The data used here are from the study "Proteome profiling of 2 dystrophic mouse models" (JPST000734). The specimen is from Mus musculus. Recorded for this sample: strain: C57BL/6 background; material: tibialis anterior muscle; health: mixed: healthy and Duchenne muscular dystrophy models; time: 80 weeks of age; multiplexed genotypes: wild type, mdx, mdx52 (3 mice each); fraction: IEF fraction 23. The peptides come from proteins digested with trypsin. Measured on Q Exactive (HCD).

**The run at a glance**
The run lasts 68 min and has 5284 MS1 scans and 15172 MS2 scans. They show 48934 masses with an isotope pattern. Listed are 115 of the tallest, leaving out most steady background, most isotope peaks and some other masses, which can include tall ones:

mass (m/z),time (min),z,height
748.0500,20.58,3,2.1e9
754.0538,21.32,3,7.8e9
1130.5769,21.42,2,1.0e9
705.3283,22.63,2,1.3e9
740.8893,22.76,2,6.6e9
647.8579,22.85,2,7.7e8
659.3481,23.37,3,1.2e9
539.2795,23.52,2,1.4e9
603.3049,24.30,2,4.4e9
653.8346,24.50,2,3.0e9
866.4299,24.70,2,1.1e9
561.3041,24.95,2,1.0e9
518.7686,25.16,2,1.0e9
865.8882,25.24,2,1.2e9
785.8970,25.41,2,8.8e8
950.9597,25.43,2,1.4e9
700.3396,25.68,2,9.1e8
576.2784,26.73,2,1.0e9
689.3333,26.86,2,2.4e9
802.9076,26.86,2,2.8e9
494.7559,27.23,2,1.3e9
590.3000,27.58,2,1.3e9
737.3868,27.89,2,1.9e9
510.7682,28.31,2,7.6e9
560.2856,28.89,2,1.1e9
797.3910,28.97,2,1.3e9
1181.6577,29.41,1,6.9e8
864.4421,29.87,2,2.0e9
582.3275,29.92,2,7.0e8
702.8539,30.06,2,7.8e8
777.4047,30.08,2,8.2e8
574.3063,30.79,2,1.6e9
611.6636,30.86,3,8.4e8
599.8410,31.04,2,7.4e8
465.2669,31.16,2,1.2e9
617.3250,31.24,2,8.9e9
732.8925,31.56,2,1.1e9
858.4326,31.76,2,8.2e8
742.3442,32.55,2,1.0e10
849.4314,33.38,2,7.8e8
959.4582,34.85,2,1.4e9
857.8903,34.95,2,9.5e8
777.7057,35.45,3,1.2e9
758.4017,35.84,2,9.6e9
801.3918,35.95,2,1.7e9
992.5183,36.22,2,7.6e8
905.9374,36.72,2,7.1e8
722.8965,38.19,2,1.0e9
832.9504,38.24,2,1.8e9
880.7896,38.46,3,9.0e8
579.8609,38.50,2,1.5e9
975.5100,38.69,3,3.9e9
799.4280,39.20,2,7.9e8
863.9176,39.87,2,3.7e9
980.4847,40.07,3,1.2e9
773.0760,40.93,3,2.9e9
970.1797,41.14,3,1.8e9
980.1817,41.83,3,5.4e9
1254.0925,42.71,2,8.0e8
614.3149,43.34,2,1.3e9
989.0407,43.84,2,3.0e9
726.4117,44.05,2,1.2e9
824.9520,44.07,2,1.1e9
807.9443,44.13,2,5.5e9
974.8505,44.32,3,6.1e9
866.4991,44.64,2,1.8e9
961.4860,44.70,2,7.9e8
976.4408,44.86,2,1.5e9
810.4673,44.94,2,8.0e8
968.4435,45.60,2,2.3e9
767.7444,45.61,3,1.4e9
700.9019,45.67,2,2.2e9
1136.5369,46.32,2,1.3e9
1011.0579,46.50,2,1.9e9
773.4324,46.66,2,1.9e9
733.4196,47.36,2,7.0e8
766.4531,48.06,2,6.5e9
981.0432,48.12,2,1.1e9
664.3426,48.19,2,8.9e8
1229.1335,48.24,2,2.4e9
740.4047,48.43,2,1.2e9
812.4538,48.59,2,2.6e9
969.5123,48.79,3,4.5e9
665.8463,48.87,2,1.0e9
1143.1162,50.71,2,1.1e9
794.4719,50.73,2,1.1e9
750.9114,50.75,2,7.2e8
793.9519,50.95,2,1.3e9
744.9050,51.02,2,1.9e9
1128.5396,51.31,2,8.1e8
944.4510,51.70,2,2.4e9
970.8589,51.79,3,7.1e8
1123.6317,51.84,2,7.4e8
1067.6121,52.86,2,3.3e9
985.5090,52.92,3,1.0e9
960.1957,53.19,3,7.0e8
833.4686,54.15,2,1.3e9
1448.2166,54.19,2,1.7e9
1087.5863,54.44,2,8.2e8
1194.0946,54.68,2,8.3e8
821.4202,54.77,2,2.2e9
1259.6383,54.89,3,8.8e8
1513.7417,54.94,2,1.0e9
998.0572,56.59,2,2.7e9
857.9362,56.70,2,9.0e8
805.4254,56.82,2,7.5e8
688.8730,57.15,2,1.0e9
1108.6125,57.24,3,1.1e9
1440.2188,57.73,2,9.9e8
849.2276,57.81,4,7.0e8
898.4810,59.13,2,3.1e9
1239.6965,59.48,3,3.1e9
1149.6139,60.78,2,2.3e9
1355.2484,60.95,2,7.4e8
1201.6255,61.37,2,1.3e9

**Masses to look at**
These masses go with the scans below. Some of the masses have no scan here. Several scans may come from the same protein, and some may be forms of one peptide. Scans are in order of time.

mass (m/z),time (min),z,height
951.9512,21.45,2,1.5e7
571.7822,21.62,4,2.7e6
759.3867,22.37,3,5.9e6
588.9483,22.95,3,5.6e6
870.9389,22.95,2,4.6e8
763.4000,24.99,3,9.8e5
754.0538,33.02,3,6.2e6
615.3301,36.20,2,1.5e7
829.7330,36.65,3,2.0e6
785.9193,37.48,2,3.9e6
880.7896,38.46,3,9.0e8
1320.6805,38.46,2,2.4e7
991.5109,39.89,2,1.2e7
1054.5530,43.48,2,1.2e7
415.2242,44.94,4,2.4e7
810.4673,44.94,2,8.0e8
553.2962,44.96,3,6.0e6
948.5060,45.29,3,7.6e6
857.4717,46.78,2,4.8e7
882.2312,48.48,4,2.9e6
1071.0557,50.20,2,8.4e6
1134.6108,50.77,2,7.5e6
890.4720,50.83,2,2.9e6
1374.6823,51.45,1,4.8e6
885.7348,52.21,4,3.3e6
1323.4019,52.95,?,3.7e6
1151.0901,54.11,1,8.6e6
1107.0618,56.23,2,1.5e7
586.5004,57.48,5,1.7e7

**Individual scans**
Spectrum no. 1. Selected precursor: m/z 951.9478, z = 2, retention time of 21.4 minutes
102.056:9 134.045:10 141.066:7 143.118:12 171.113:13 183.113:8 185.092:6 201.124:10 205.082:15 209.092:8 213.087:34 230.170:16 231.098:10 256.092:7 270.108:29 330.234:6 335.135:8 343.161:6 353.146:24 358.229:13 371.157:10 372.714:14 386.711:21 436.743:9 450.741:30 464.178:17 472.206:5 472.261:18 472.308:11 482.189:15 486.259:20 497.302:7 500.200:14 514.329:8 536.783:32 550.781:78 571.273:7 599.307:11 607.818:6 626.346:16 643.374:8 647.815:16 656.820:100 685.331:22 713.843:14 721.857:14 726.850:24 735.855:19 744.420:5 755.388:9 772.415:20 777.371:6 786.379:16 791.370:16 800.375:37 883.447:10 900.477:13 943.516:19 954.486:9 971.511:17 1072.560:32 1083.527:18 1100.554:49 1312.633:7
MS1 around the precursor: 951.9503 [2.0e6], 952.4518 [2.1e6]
First choice: (+229.16)-QREEQAEPDGTEVAD
Posterior probability: 99%
Labelled peaks:
b9++	656.820
b7++	550.781
b7	1100.554
b12++	800.375
int. PD	213.087
a7	1072.560
int. PDG	270.108
b11-H2O++	726.850
b10++	685.331
b4	772.415
b11++	735.855
a6	943.516
b7-NH3	1083.527
b6	971.511
tag ion	230.170
b9-H2O++	647.815
b12-H2O++	791.370
b3-NH3	626.346
y2	205.082
int. PDGTE	500.200
int. VA	171.113
b5	900.477
b1	358.229
int. VA-CO	143.118
b8++	599.307
y1	134.045
int. PDGT	371.157
b5-NH3	883.447
int. TE	231.098
E immonium	102.056
b6-NH3	954.486
b4-NH3	755.388
b3	643.374
b2	514.329
b9	1312.633
b2-NH3	497.302
int. PD-CO	185.092
a1	330.234
a4	744.420

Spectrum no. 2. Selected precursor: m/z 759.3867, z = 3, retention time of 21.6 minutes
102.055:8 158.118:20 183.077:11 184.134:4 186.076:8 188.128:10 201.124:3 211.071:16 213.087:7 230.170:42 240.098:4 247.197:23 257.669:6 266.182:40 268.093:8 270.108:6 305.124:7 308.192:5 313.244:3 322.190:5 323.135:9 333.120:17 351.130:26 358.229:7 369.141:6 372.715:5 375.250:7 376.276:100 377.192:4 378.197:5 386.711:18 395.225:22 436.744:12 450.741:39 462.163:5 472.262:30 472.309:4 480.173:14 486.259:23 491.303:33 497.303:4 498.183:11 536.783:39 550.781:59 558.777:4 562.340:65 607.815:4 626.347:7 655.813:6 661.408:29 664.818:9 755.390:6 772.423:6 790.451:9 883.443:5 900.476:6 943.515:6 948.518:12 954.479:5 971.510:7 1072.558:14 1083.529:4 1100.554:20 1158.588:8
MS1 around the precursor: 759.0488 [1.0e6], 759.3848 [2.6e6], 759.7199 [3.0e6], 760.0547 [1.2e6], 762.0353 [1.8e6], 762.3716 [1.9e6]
Compared with scan 1, this peptide measures about 373.26 Da heavier. Recurring here: that scan's b1, b4, b5, b6, b7 and b7++.
First choice: (+229.16)-QREEQAEP(+15.99)DGTEVADK(+229.16)
Posterior probability: 75%
Labelled peaks:
y1	376.276
y3	562.340
b7++	550.781
tag ion	230.170
b5++	450.741
y2	491.303
y4	661.408
b6++	486.259
b7	1100.554
b4++	386.711
a7	1072.558
y7	948.518
b9++	664.818
y5	790.451
y9-H2O	1158.588
E immonium	102.055
b3-NH3	626.347
b1	358.229
b6	971.510
b9-H2O++	655.813
b2++	257.669
a6	943.515
b4-NH3	755.390
b4	772.423
b5	900.476
b4-NH3++	378.197
b5-NH3	883.443
b6-NH3	954.479
b3++	322.190
b2-NH3	497.303
b7-NH3	1083.529

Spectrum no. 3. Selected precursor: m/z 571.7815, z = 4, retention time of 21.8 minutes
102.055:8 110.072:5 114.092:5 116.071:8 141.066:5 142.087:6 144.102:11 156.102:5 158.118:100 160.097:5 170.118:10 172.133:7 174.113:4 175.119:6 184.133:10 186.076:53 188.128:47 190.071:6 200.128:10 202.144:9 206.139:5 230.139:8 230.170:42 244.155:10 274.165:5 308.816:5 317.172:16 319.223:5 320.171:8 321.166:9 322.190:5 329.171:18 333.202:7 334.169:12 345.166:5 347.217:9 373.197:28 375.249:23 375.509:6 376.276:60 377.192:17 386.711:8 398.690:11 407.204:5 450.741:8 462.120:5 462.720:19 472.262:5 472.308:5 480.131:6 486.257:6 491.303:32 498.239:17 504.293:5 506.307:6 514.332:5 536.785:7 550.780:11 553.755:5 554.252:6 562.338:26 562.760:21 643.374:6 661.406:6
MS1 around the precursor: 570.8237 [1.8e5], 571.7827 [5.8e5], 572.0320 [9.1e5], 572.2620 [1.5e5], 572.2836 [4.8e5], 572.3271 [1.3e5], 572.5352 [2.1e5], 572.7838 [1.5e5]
First choice: (+229.16)-QREEQAEPDGTEVADK(+229.16) with an aluminium ion in place of three protons (+23.958 Da) (unlocalised)
Posterior probability: 90%
Labelled peaks:
y1	376.276
tag ion	230.170
y2	491.303
y3	562.338
b7++	562.760
b5++	462.720
b6++	498.239
b4++	398.690
E immonium	102.055
y4	661.406
b3	643.374
b7-NH3++	554.252
b3++	322.190
b2	514.332
b7-H2O++	553.755

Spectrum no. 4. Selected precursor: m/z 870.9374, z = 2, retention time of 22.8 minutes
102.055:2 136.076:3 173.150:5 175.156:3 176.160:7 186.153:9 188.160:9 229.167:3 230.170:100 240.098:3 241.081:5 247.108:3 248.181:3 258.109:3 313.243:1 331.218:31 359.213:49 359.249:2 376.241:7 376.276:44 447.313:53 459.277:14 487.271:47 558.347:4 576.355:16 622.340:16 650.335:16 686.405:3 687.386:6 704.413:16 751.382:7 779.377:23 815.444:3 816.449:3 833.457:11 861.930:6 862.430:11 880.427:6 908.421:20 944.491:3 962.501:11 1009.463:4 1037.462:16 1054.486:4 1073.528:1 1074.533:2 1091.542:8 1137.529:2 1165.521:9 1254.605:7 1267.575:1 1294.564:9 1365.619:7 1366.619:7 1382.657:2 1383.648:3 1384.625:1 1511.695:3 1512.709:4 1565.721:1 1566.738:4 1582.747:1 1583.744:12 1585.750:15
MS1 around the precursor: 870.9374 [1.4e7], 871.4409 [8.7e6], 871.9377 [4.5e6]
First choice: (+229.16)-EQYEEEQEAK(+229.16)
Posterior probability: 99%
Labelled peaks:
tag ion	230.170
y2	447.313
b1	359.213
b2	487.271
y1	376.276
a1	331.218
b4	779.377
b5	908.421
b6	1037.462
y4	704.413
a3	622.340
y3	576.355
b3	650.335
a2	459.277
y6	962.501
prec-NH3++	862.430
y5	833.457
b8	1294.564
b7	1165.521
y7	1091.542
a4	751.382
y8	1254.605
a5	880.427
y4-NH3	687.386
prec-H2O++	861.930
a6	1009.463
y3-H2O	558.347
int. EQ-H2O	240.098
int. EQ	258.109
y9 iso1	1383.648
y4-H2O	686.405
y5-H2O iso1	816.449
y5-H2O	815.444
Y immonium	136.076
y6-H2O	944.491
E immonium	102.055
y9	1382.657
y1-NH3	359.249
a7	1137.529
y7-H2O	1073.528

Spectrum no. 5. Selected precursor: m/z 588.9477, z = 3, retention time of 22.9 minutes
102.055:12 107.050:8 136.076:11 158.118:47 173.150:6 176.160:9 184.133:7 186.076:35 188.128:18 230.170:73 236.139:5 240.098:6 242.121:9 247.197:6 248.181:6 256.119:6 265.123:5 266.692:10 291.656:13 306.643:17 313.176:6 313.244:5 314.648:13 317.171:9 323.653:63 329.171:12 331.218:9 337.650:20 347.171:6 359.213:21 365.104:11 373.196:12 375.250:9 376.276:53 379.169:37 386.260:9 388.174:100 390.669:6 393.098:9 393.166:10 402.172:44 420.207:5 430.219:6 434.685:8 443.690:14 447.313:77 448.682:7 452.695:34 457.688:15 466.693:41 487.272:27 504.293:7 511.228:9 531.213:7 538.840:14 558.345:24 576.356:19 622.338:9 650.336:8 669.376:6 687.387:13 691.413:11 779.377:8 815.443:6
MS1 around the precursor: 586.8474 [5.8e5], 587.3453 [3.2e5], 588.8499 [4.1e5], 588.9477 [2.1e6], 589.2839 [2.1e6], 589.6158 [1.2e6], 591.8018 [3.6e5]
First choice: no reliable match

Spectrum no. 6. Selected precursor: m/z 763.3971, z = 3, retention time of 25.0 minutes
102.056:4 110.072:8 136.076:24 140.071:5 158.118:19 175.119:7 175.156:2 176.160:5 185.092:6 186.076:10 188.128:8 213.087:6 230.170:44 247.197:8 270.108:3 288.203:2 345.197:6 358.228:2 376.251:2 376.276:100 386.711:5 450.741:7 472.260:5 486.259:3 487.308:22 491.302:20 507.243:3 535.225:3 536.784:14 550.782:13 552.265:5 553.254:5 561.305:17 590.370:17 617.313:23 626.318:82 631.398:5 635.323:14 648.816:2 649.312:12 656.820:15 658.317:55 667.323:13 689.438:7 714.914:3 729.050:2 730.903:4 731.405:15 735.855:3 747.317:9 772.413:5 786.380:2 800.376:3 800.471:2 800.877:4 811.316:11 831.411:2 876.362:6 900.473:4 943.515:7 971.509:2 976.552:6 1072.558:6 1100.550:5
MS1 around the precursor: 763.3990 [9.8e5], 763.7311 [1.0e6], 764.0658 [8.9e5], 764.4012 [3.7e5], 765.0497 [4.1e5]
First choice: unidentified

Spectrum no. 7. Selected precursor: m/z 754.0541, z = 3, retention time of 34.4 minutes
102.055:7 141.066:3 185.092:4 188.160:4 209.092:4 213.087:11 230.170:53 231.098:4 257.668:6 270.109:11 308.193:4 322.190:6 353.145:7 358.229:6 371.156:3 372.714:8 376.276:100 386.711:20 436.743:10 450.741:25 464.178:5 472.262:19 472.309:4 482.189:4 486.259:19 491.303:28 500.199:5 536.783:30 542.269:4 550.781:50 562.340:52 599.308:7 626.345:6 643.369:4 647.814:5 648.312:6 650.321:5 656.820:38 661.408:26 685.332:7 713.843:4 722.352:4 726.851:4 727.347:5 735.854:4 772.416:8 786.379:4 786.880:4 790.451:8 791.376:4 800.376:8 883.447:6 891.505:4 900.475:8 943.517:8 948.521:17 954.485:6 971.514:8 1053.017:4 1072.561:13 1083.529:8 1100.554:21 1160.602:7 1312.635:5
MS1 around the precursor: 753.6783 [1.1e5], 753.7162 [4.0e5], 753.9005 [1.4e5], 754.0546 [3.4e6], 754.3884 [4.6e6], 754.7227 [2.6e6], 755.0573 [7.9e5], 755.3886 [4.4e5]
Relative to scan 3, this peptide measures about 23.96 Da lighter. Shared peaks include scan 3's b3, b3++, y1, y2, y3 and y4. Moved by the same mass, divided by the ion's charge: that scan's b4++ to 386.711, b5++ to 450.741, b6++ to 486.259, b7++ to 550.781.
First choice: (+229.16)-QREEQAEPDGTEVADK(+229.16)
Posterior probability: 99%
Labelled peaks:
y1	376.276
tag ion	230.170
y3	562.340
b7++	550.781
b9++	656.820
y2	491.303
y4	661.408
b5++	450.741
b7	1100.554
b4++	386.711
b6++	486.259
y7	948.521
a7	1072.561
int. PD	213.087
int. PDG	270.109
b6	971.514
b12++	800.376
b5	900.475
b4	772.416
a6	943.517
b7-NH3	1083.529
y5	790.451
E immonium	102.055
b8++	599.308
y9	1160.602
b10++	685.332
b5-NH3	883.447
b1	358.229
b3++	322.190
b3-NH3	626.345
b6-NH3	954.485
b2++	257.668
b9-NH3++	648.312
b11-NH3++	727.347
b9-H2O++	647.814
int. PDGTE	500.199
b9	1312.635
int. PD-CO	185.092
int. TE	231.098
b3	643.369
b11-H2O++	726.851
b12-H2O++	791.376
b11++	735.854
y6	891.505
b7-NH3++	542.269
int. PDGT	371.156

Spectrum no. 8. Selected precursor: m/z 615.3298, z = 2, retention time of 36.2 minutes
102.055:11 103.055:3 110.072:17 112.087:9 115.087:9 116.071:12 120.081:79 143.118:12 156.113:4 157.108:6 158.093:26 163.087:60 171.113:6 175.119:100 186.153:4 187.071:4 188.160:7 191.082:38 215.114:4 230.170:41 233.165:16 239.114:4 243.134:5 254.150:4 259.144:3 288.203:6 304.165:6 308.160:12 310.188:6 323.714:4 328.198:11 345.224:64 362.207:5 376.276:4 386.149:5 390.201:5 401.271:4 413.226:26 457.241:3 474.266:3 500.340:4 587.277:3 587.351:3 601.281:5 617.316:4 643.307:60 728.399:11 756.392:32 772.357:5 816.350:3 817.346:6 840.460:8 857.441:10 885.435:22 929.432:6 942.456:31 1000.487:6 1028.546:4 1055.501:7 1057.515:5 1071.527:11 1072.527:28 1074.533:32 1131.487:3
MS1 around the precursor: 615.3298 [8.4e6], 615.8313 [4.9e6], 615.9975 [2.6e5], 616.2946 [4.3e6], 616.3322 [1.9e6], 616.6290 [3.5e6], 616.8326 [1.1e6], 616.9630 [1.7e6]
First choice: (+229.16)-C(+57.02)N(-17.03)GVLEGIR
Posterior probability: 70%
Labelled peaks:
y1	175.119
y3	345.224
b4	643.307
tag ion	230.170
b5	756.392
b7	942.456
y1-NH3	158.093
b6	885.435
a5	728.399
E immonium	102.055
y3-NH3	328.198
a6	857.441
R-NH3 immonium	112.087
y8	840.460
y1-H2O	157.108
y2	288.203
a1	362.207
b1	390.201
y4-NH3	457.241
y5	587.351
y4	474.266

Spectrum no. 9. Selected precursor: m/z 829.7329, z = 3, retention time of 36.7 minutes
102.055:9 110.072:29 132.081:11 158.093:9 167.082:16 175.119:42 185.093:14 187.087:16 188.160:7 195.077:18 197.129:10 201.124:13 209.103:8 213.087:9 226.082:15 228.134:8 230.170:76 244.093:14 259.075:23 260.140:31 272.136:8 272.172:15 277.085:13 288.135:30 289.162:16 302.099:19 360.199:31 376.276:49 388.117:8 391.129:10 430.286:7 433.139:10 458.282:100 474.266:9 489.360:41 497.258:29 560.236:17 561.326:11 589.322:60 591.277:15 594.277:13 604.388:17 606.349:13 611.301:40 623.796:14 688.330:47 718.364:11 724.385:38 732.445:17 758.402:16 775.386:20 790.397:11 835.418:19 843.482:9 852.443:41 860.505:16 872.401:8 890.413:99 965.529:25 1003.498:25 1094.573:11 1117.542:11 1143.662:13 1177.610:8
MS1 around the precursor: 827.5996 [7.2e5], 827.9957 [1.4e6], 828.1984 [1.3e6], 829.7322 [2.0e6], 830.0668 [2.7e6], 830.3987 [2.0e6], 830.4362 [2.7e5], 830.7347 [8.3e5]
First choice: (+229.16)-K(+100.02)MEGDLNEM(+15.99)EIQLNHANR
Posterior probability: 90%
Labelled peaks:
b1	458.282
b5	890.413
tag ion	230.170
b2	589.322
y1	175.119
y7	852.443
y5	611.301
y6	724.385
y3	360.199
H immonium	110.072
y4	497.258
y8	965.529
b6	1003.498
int. EM(+15.99)-H2O	259.075
b4	775.386
y7-NH3	835.418
int. EGD	302.099
y2	289.162
int. NE-H2O	226.082
int. NE	244.093
b8++	623.796
int. EM(+15.99)	277.085
y5-NH3	594.277
y9	1094.573
b7	1117.542
b3	718.364
a2	561.326
int. NEM(+15.99)	391.129
int. MEGD	433.139
E immonium	102.055
y1-NH3	158.093
y2-NH3	272.136
int. LN	228.134
y10-CH4SO	1177.610
b5-H2O	872.401
int. HA	209.103
a1	430.286

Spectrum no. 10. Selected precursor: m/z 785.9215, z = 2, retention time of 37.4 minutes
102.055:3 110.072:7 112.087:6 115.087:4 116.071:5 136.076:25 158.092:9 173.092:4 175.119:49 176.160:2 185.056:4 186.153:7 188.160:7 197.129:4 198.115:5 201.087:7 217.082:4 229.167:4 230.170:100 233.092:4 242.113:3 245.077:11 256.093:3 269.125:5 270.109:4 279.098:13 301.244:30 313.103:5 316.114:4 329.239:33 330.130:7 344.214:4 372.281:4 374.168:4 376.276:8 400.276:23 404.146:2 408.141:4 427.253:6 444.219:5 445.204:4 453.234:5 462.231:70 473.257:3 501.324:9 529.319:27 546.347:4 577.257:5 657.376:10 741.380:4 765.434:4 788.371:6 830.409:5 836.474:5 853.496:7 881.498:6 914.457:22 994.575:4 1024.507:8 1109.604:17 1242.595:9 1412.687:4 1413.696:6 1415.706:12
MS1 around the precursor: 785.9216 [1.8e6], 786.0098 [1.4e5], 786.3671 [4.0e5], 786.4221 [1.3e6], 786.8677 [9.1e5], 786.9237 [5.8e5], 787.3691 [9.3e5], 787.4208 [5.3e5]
First choice: (+229.16)-VAEQE(-18.01)LLDASER
Posterior probability: 85%
Labelled peaks:
tag ion	230.170
y4	462.231
y1	175.119
b1	329.239
a1	301.244
b3	529.319
b2	400.276
y8	914.457
b8	1109.604
b4	657.376
y11	1242.595
y1-NH3	158.092
a3	501.324
y9-H2O	1024.507
a6	853.496
int. AE	201.087
b6	881.498
R-NH3 immonium	112.087
y4-H2O	444.219
int. E(-18.01)LLD	453.234
y5	577.257
y3-NH3	374.168
int. AE-CO	173.092
b7	994.575
y4-NH3	445.204
int. SE	217.082
a2	372.281
E immonium	102.055

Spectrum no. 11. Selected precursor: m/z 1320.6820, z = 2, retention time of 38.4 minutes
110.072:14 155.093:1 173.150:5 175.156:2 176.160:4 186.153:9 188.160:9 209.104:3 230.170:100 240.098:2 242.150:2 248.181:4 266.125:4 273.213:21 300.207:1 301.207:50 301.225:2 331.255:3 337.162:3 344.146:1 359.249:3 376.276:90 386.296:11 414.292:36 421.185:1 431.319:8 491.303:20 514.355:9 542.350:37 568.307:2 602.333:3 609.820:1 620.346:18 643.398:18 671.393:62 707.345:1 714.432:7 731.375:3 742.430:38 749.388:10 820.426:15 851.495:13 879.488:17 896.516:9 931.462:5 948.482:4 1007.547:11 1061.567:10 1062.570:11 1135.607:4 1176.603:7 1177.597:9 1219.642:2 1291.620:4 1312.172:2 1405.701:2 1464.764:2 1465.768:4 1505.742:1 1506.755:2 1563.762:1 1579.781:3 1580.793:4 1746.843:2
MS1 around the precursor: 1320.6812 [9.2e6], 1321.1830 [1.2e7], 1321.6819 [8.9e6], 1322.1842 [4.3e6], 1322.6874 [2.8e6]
First choice: (+229.16)-ALQEAHQQTLDDLQAEEDK(+229.16)
Posterior probability: 99%
Labelled peaks:
tag ion	230.170
y1	376.276
b4	671.393
b1	301.207
b5	742.430
b3	542.350
b2	414.292
a1	273.213
y2	491.303
y3	620.346
a4	643.398
b6	879.488
y5	820.426
H immonium	110.072
a6	851.495
y7 iso1	1062.570
a2	386.296
b7	1007.547
y7	1061.567
y4	749.388
a3	514.355
y8 iso1	1177.597
y8	1176.603
a5	714.432
y6-NH3	931.462
int. HQ	266.125
b12 iso1	1580.793
b8	1135.607
y9	1291.620
y6	948.482
y4-H2O	731.375
y1-NH3	359.249
b12	1579.781
int. AH	209.104
int. AHQ	337.162
y3-H2O	602.333
prec-NH3++	1312.172
int. LQ	242.150
b11	1464.764
y11 iso1	1506.755
b9-H2O++	609.820
int. LDD	344.146
y11	1505.742

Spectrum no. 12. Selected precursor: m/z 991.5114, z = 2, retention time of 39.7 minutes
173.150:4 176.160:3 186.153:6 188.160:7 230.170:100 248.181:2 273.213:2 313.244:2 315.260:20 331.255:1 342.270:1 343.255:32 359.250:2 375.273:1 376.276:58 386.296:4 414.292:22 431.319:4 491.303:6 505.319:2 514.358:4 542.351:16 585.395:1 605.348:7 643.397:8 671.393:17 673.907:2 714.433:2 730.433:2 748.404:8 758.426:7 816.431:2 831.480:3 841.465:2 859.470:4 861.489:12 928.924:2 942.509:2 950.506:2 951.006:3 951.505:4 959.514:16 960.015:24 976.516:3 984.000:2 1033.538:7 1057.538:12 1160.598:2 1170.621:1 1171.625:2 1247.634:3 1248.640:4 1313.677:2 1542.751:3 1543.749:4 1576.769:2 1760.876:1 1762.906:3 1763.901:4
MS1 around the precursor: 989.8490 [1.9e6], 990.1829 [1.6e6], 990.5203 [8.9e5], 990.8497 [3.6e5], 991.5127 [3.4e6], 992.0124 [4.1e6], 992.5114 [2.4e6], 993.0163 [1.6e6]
First choice: (+229.16)-LAQESTM(+15.99)DIE(+14.02)NDK(+229.16)
Posterior probability: 90%
Labelled peaks:
tag ion	230.170
y1	376.276
b1	343.255
prec-CH4SO++ iso1	960.015
b2	414.292
a1	315.260
b4	671.393
prec-CH4SO++	959.514
b3	542.351
y5	861.489
b8-CH4SO	1057.538
a4	643.397
y4	748.404
y3	605.348
b5	758.426
y2	491.303
a2	386.296
a3	514.358
b6	859.470
b12-CH4SO iso1	1543.749
y9-CH4SO iso1	1248.640
y9-CH4SO	1247.634
a6	831.480
y6	976.516
b12-CH4SO	1542.751
y8-CH4SO	1160.598
b6-H2O	841.465
a5	730.433
b9-CH4SO iso1	1171.625
b10-CH4SO	1313.677
y1-NH3	359.250
b7-CH4SO	942.509
b9-CH4SO	1170.621

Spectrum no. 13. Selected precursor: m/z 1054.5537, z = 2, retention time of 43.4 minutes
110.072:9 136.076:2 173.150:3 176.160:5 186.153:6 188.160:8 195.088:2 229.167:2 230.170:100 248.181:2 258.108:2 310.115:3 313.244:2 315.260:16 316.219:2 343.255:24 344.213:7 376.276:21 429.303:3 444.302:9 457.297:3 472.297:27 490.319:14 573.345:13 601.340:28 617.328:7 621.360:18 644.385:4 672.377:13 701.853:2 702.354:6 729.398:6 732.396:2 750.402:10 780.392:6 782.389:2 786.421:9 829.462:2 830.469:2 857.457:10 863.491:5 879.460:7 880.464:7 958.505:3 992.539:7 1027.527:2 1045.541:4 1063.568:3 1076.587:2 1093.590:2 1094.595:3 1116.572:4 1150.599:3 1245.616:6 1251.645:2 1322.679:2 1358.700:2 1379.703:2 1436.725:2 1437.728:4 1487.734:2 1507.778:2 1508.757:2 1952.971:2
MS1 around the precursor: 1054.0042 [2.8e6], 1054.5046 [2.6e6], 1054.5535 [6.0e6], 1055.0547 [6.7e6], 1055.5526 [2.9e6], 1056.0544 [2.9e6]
First choice: (+229.16)-LEEAGGATSAQ(+0.98)IEMNK(+229.16)
Posterior probability: 99%
Labelled peaks:
tag ion	230.170
b3	601.340
b2	472.297
b1	343.255
y1	376.276
y3	621.360
a1	315.260
y2	490.319
a3	573.345
b4	672.377
b7	857.457
y4	750.402
a2	444.302
b6	786.421
b11	1245.616
b5	729.398
y5	863.491
a4	644.385
b9	1045.541
b10	1116.572
b8	958.505
y7	1063.568
y8	1150.599
y9	1251.645
b13	1487.734
b12	1358.700
y12	1436.725
int. EAG	258.108
y11	1379.703
a7 iso1	830.469
b9-H2O	1027.527
a7	829.462
y10	1322.679
y4-H2O	732.396

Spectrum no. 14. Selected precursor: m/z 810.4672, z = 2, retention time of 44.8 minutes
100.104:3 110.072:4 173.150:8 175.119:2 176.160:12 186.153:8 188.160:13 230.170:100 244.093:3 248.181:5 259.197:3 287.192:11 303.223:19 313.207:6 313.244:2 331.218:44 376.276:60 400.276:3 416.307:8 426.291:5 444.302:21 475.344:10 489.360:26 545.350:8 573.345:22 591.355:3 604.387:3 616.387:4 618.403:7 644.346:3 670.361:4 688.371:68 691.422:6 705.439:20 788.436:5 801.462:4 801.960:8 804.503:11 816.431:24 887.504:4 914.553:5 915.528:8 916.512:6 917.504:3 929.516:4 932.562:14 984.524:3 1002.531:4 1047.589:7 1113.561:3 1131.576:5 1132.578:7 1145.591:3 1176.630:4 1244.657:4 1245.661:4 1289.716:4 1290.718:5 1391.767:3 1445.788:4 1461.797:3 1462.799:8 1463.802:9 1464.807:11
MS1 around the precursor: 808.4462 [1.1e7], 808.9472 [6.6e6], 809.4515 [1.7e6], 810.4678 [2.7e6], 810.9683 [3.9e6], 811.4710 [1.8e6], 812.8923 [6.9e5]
First choice: (+229.16)-TLEDQVSELK(+229.16)
Posterior probability: 90%
Labelled peaks:
tag ion	230.170
b4	688.371
y1	376.276
b1	331.218
y2	489.360
b5	816.431
b3	573.345
b2	444.302
y4	705.439
a1	303.223
y6	932.562
y5	804.503
y6-NH3	915.528
prec-NH3++	801.960
a2	416.307
a3	545.350
y7	1047.589
y3	618.403
b8 iso1	1132.578
b8	1131.576
a5	788.436
y6-H2O	914.553
y9 iso1	1290.718
b2-H2O	426.291
b9 iso1	1245.661
b9	1244.657
y8	1176.630
b7	1002.531
prec-H2O++	801.462
y9	1289.716
b4-H2O	670.361
b7-H2O	984.524
b8-H2O	1113.561
int. DQ	244.093

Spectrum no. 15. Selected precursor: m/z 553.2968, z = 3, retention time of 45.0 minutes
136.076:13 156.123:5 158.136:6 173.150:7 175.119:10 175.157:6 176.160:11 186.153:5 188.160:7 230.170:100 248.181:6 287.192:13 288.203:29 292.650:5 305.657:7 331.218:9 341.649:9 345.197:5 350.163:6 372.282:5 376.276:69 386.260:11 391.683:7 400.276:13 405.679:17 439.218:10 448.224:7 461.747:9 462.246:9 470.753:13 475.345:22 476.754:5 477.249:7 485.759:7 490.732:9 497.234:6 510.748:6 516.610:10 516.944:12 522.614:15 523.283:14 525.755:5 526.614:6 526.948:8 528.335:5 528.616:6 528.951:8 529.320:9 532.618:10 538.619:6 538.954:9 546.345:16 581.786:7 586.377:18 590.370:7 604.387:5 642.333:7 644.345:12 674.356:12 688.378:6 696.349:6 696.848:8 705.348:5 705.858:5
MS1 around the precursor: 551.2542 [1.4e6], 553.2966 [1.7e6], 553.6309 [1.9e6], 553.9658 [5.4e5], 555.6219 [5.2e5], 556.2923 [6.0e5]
First choice: (+229.16)-TLEDQLSEVK(+229.16) and a calcium ion in place of two protons (+37.947 Da), position not fixed by the fragments
Posterior probability: 90%
Labelled peaks:
tag ion	230.170
y1	376.276
y2	475.345
b1	331.218
y6++	485.759
y6-NH3++	477.249
y3	642.333
b4	688.378
y6-H2O++	476.754

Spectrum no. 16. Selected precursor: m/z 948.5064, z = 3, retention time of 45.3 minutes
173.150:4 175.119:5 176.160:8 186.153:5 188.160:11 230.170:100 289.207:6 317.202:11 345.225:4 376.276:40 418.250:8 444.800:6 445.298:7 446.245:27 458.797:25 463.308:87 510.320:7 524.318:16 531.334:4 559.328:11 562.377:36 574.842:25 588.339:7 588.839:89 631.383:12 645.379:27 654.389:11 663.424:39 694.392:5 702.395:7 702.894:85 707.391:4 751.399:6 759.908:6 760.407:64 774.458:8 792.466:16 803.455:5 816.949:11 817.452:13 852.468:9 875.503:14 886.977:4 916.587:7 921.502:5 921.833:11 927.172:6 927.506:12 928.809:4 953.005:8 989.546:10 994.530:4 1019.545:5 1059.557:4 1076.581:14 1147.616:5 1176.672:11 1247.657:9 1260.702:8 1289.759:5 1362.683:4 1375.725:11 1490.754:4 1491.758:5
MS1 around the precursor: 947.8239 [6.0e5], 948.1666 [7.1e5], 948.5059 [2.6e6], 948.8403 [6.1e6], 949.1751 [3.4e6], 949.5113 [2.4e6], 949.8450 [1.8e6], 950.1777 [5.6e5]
First choice: (+229.16)-SELK(+229.16)MEIDDLASNM(+15.99)ETVSK(+229.16)
Posterior probability: 99%
Labelled peaks:
tag ion	230.170
b6++	588.839
y2	463.308
b8++	702.894
b9++	760.407
y1	376.276
y4	663.424
y3	562.377
b2	446.245
b7++	645.379
b4++	458.797
y5	792.466
b5++	524.318
y6-CH4SO	875.503
y8-CH4SO	1076.581
b10++ iso1	817.452
prec-CH4SO+++ iso1	927.506
b6	1176.672
y11-CH4SO	1375.725
b10++	816.949
b1	317.202
b3	559.328
y7-CH4SO	989.546
b11++	852.468
a2	418.250
y10-CH4SO	1260.702
b13++	953.005
y5-H2O	774.458
b4	916.587
y2-H2O	445.298
prec-CH4SO+++	927.172
b9-H2O++	751.399
a1	289.207
y9-CH4SO	1147.616
b7	1289.759
y12-CH4SO iso1	1491.758
y12-CH4SO	1490.754
b12-H2O++	886.977
a3	531.334

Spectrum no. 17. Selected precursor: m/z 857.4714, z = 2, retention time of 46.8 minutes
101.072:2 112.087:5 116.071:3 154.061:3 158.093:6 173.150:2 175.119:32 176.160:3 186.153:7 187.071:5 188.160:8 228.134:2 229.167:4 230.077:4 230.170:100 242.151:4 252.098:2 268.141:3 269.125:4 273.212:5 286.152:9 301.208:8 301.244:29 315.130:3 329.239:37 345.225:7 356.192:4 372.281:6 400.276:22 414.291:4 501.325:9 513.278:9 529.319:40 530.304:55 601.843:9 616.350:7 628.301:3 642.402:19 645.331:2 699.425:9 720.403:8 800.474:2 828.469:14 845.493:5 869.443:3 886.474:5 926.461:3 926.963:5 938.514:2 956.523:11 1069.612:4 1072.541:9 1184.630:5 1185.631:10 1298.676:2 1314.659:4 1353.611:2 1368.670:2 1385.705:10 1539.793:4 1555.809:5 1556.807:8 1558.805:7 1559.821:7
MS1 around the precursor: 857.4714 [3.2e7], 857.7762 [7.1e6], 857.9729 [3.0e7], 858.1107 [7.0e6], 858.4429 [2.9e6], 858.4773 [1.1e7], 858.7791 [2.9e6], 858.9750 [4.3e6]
First choice: (+229.16)-VAELGEQIDNLQR
Posterior probability: 99%
Labelled peaks:
tag ion	230.170
y4	530.304
b3	529.319
b1	329.239
y1	175.119
a1	301.244
b2	400.276
b4	642.402
b6	828.469
b7	956.523
y12	1385.705
y10	1185.631
y4-NH3	513.278
a3	501.325
b5	699.425
y2-NH3	286.152
y9	1072.541
y1-NH3	158.093
a2	372.281
y7	886.474
b9	1184.630
int. GE	187.071
R-NH3 immonium	112.087
int. NLQ	356.192
b8	1069.612
y11	1314.659
int. DN	230.077
int. QI	242.151
y7-NH3	869.443
int. GEQ	315.130
y5-NH3	628.301
b7-H2O	938.514
b10	1298.676
y12-NH3	1368.670
y5	645.331
Q immonium	101.072
a6	800.474
int. NL	228.134

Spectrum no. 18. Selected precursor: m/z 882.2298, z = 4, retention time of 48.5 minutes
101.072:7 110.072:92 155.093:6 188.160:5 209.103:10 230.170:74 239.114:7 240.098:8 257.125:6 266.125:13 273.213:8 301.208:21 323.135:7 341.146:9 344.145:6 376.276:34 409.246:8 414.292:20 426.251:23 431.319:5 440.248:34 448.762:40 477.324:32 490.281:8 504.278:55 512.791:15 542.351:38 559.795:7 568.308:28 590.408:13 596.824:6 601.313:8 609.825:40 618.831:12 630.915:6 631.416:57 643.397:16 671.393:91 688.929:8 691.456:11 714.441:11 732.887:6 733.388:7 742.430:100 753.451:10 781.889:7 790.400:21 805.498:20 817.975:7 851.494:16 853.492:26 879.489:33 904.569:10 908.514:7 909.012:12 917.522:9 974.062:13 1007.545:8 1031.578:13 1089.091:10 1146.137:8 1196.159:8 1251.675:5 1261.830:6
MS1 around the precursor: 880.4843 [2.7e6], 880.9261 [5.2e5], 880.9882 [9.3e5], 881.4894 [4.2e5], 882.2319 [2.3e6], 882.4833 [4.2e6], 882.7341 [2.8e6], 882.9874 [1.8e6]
Relative to scan 11, the neutral mass is about 885.54 Da heavier. Recurring here: scan 11's b1, b2, b3, b4, b5, b6, b7 and y1.
First choice: (+229.16)-ALQEAHQQTLDDLQAEEDK(+229.16)VNTLTK(+229.16)
Posterior probability: 99%
Labelled peaks:
b5	742.430
H immonium	110.072
b4	671.393
tag ion	230.170
y7++	631.416
b7++	504.278
b9-H2O++	609.825
b3	542.351
b6++	440.248
y1	376.276
b6	879.489
y2	477.324
b8++	568.308
y11++	853.492
b12++	790.400
b1	301.208
b2	414.292
y5	805.498
a6	851.494
a4	643.397
y13++	974.062
int. HQ	266.125
y3	590.408
y14++	1031.578
b9++	618.831
y12-NH3++	909.012
y4	691.456
y6	904.569
y9++	753.451
int. AH	209.103
y15++	1089.091
y12++	917.522
b7	1007.545
a1	273.213
y8++	688.929
y17++	1196.159
b8-NH3++	559.795
y12-H2O++	908.514
b11++ iso1	733.388
y10++	817.975
Q immonium	101.072
b12-NH3++	781.889
int. LDD	344.145
b11++	732.887
y7	1261.830
int. QQ	257.125
y18-NH3++	1251.675

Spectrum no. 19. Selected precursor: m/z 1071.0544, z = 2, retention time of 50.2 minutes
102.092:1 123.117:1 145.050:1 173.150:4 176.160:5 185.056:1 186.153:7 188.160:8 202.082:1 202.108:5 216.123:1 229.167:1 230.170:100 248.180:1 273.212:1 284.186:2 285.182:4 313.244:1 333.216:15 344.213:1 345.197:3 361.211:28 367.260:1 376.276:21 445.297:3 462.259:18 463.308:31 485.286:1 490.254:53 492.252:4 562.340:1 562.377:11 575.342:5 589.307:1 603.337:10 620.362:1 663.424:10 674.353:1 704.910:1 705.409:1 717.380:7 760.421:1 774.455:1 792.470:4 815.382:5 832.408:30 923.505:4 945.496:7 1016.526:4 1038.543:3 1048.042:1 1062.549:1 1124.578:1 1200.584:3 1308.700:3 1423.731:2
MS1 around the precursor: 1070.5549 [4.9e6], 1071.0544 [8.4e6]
Against scan 16, this peptide measures about 702.40 Da lighter. Recurring here: scan 16's y1, y2, y3, y4 and y5.
First choice: (+229.16)-MEIDDLASNMETVSK(+229.16)
Posterior probability: 90%
Labelled peaks:
tag ion	230.170
b2	490.254
y2	463.308
b1	361.211
y1	376.276
a2	462.259
a1	333.216
y3	562.377
y4	663.424
b3	603.337
b5-H2O	815.382
a3	575.342
y6	923.505
y5	792.470
y10	1308.700
y2-H2O	445.297
b9-H2O	1200.584
y11	1423.731
y5-H2O	774.455
int. SN	202.082
y8	1124.578
y9-H2O++	589.307

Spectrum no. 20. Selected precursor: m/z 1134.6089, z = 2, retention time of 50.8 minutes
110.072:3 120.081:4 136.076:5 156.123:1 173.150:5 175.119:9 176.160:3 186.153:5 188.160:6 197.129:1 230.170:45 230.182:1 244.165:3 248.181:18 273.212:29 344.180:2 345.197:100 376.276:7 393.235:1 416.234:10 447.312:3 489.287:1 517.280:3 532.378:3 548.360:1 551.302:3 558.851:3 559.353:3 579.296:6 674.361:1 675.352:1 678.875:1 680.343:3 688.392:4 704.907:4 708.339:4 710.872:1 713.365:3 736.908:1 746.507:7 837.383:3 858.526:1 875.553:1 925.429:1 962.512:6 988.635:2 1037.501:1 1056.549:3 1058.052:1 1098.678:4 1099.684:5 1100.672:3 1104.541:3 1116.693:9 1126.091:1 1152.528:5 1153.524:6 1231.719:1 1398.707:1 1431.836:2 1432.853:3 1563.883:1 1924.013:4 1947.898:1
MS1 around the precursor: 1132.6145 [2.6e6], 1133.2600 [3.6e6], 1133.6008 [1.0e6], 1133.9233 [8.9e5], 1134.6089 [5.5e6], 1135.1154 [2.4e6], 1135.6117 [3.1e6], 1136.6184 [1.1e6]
First choice: (+229.16)-N(+0.98)AYEESLDQLETLK(+229.16)R
Posterior probability: 99%
Labelled peaks:
b1	345.197
tag ion	230.170
b2	416.234
y1	175.119
y7	1116.693
y4	746.507
y14++	962.512
b3	579.296
b8 iso1	1153.524
Y immonium	136.076
b8	1152.528
b4	708.339
y14	1924.013
y7-H2O	1098.678
b5	837.383
y2	532.378
a4	680.343
y7++ iso1	559.353
a3	551.302
y7++	558.851
y6	988.635
int. LET	344.180
y10	1431.836
y5	875.553
y8	1231.719
prec-NH3++	1126.091
b7	1037.501
y5-NH3	858.526

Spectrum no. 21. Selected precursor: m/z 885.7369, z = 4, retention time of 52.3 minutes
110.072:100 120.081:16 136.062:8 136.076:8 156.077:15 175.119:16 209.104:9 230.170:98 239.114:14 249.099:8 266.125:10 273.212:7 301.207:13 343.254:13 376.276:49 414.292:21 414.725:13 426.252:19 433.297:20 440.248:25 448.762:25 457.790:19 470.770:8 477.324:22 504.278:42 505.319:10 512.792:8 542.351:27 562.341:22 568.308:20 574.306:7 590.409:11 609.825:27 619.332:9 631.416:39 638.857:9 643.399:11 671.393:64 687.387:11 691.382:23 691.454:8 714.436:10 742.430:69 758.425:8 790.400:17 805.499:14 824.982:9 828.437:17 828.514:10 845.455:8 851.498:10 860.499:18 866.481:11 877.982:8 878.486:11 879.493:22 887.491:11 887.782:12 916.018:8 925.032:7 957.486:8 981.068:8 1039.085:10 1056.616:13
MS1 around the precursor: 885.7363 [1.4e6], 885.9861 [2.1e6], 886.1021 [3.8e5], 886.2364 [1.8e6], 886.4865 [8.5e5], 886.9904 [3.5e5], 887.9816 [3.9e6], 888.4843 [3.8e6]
First choice: (+229.16)-ALQEAHQQTLDDLQAEE(+14.02)DK(+229.16)VNTLTK(+229.16)
Posterior probability: 40%
Close rivals: (+229.16)-ALQEAHQQTLDDLQAE(+14.02)EDK(+229.16)VNTLTK(+229.16) (40%); (+229.16)-ALQEAHQQTLDDLQAEED(+14.02)K(+229.16)VNTLTK(+229.16) (10%)
Same sequence; the site is what is uncertain.
Labelled peaks (first sequence):
H immonium	110.072
tag ion	230.170
b5	742.430
b4	671.393
y1	376.276
b7++	504.278
y7++	631.416
b9-H2O++	609.825
b3	542.351
b6++	440.248
y2	477.324
b6	879.493
b2	414.292
b8++	568.308
y11++	860.499
b12++	790.400
y5	805.499
b1	301.207
a4	643.399
y3	590.409
y11-H2O++	851.498
a5	714.436
int. HQ	266.125
int. AH	209.104
y10++	824.982
y13++	981.068
y12-NH3++	916.018
y4	691.454
a1	273.212

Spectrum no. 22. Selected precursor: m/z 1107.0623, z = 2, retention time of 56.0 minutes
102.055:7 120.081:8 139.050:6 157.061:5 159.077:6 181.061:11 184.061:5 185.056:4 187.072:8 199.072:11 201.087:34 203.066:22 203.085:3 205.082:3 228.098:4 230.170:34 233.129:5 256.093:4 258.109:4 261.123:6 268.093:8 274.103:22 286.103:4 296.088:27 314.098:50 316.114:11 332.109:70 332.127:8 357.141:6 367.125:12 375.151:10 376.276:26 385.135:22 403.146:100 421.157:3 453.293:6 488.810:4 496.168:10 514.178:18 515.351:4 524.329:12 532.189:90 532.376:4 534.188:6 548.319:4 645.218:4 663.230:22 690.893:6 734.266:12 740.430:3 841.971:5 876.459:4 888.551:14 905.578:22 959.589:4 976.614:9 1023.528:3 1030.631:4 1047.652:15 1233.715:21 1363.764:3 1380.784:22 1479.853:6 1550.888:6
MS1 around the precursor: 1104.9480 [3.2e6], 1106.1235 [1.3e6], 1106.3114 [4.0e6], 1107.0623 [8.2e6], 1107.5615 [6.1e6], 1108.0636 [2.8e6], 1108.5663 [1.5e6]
First choice: (+42.01)-SSDAEMAVFGEAAPYLRK(+229.16)
Posterior probability: 99%
Labelled peaks:
b4	403.146
b5	532.189
b3	332.109
b3-H2O	314.098
tag ion	230.170
int. AE	201.087
y1	376.276
b4-H2O	385.135
y10	1380.784
y5	905.578
int. SDA	274.103
b6	663.230
int. SD	203.066
y9	1233.715
b5-H2O	514.178
y7	1047.652
y5-NH3	888.551
b7	734.266
b2-H2O	199.072
int. DAE	316.114
a4	375.151
y6	976.614
int. DA	187.072
int. AEM	332.127
F immonium	120.081
a1	102.055
y12	1550.888
y11	1479.853
y10++	690.893
int. DA-CO	159.077
int. PY	261.123
int. PY-CO	233.129
b6-H2O	645.218
int. SDA-H2O	256.093
int. GEA	258.109
y6-NH3	959.589
y2	532.376
y7-NH3	1030.631
y2-NH3	515.351
int. SD-H2O	185.056
y10-NH3	1363.764
int. MA	203.085
y11++	740.430

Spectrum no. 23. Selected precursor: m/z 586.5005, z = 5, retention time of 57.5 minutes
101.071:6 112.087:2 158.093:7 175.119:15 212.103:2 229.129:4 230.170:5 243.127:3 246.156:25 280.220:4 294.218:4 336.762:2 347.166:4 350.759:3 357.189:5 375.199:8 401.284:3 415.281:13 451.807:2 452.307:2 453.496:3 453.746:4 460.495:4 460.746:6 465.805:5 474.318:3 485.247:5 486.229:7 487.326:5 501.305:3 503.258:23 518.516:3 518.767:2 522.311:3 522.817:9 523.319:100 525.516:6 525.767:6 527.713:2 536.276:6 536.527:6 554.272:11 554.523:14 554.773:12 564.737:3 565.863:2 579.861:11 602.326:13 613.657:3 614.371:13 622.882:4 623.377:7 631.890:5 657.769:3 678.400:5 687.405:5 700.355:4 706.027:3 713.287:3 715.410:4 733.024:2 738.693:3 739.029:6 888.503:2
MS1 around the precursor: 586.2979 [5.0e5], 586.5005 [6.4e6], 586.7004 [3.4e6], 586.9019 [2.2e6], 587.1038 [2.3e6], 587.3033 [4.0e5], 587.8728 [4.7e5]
First choice: (+229.16)-K(+229.16)LETDISQIQGEMEDIVQEAR, carrying a calcium ion in place of two protons (+37.947 Da) at an undetermined site
Posterior probability: 90%
Labelled peaks:
b5++	523.319
y2	246.156
y4	503.258
y1	175.119
b7-H2O++	614.371
y5	602.326
b3++	415.281
b6++	579.861
y3	375.199
b7++	623.377
y4-NH3	486.229
y1-NH3	158.093
Q immonium	101.071
b8++	687.405
y4-H2O	485.247
y3-H2O	357.189
b8-H2O++	678.400
tag ion	230.170
b4++	465.805
y6	715.410
b1++	294.218
y2-NH3	229.129
y12-NH3++	713.287
y11++	657.769
b2++	350.759
y9++	564.737
y4-H2O++	243.127
R-NH3 immonium	112.087

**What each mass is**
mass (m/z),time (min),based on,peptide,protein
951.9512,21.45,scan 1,(+229.16)-QREEQAEPDGTEVAD,Myh4 (or a close relative)
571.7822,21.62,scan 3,(+229.16)-QREEQAEPDGTEVADK(+229.16) + an aluminium ion in place of three protons (+23.958 Da) (site open),Myh4 (or a close relative)
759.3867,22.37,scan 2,(+229.16)-QREEQAEP(+15.99)DGTEVADK(+229.16) (uncertain),"Myh4 (or a close relative), if the peptide is right"
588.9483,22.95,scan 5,unlabelled,-
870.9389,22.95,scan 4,(+229.16)-EQYEEEQEAK(+229.16),Myh4 (or a close relative)
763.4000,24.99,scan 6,unlabelled,-
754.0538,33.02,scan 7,(+229.16)-QREEQAEPDGTEVADK(+229.16),Myh4 (or a close relative)
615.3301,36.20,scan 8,(+229.16)-C(+57.02)N(-17.03)GVLEGIR (uncertain),"Myh4 (or a close relative), if the peptide is right"
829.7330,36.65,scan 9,(+229.16)-K(+100.02)MEGDLNEM(+15.99)EIQLNHANR,Myh4 (or a close relative)
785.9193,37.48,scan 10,(+229.16)-VAEQE(-18.01)LLDASER,Myh4
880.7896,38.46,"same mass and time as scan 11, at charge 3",(+229.16)-ALQEAHQQTLDDLQAEEDK(+229.16),Myh4 (or a close relative)
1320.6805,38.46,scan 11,(+229.16)-ALQEAHQQTLDDLQAEEDK(+229.16),Myh4 (or a close relative)
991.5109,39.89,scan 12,(+229.16)-LAQESTM(+15.99)DIE(+14.02)NDK(+229.16),Myh4 (or a close relative)
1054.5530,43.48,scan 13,(+229.16)-LEEAGGATSAQ(+0.98)IEMNK(+229.16),Myh4 (or a close relative)
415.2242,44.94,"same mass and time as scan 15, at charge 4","(+229.16)-TLEDQLSEVK(+229.16) and a calcium ion in place of two protons (+37.947 Da), position not fixed by the fragments",Myh4
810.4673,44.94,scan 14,(+229.16)-TLEDQVSELK(+229.16),Myh1 (or a close relative)
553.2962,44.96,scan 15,"(+229.16)-TLEDQLSEVK(+229.16) and a calcium ion in place of two protons (+37.947 Da), position not fixed by the fragments",Myh4
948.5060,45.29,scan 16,(+229.16)-SELK(+229.16)MEIDDLASNM(+15.99)ETVSK(+229.16),Myh4
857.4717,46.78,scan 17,(+229.16)-VAELGEQIDNLQR,Myh4 (or a close relative)
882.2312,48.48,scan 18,(+229.16)-ALQEAHQQTLDDLQAEEDK(+229.16)VNTLTK(+229.16),Myh4 (or a close relative)
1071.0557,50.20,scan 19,(+229.16)-MEIDDLASNMETVSK(+229.16),Myh4
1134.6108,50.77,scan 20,(+229.16)-N(+0.98)AYEESLDQLETLK(+229.16)R,Myh4 (or a close relative)
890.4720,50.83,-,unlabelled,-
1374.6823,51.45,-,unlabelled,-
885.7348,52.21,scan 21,(+229.16)-ALQEAHQQTLDDLQAEE(+14.02)DK(+229.16)VNTLTK(+229.16) (site uncertain),Myh4 (or a close relative)
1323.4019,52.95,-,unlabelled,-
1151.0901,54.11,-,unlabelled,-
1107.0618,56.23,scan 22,(+42.01)-SSDAEMAVFGEAAPYLRK(+229.16),Myh4 (or a close relative)
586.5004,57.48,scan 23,"(+229.16)-K(+229.16)LETDISQIQGEMEDIVQEAR plus a calcium ion in place of two protons (+37.947 Da), site not determined",Myh4 (or a close relative)

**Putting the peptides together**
- Scans 1, 3, 4, 7, 9, 10, 11, 12, 13, 15, 16, 17, 18, 19, 20, 21, 22 and 23: 16 peptides of Myosin-4 (Myh4, Q5SX39). These scans cover residues 2-19, 371-386, 1002-1026, 1065-1077, 1154-1169, 1204-1216, 1226-1244, 1255-1264, 1349-1358, 1490-1504, 1621-1638, 1705-1716 and 1733-1753 of its 1939 residues. 12 of the peptides could also come from a close relative. Scans 2 and 8 may belong here too.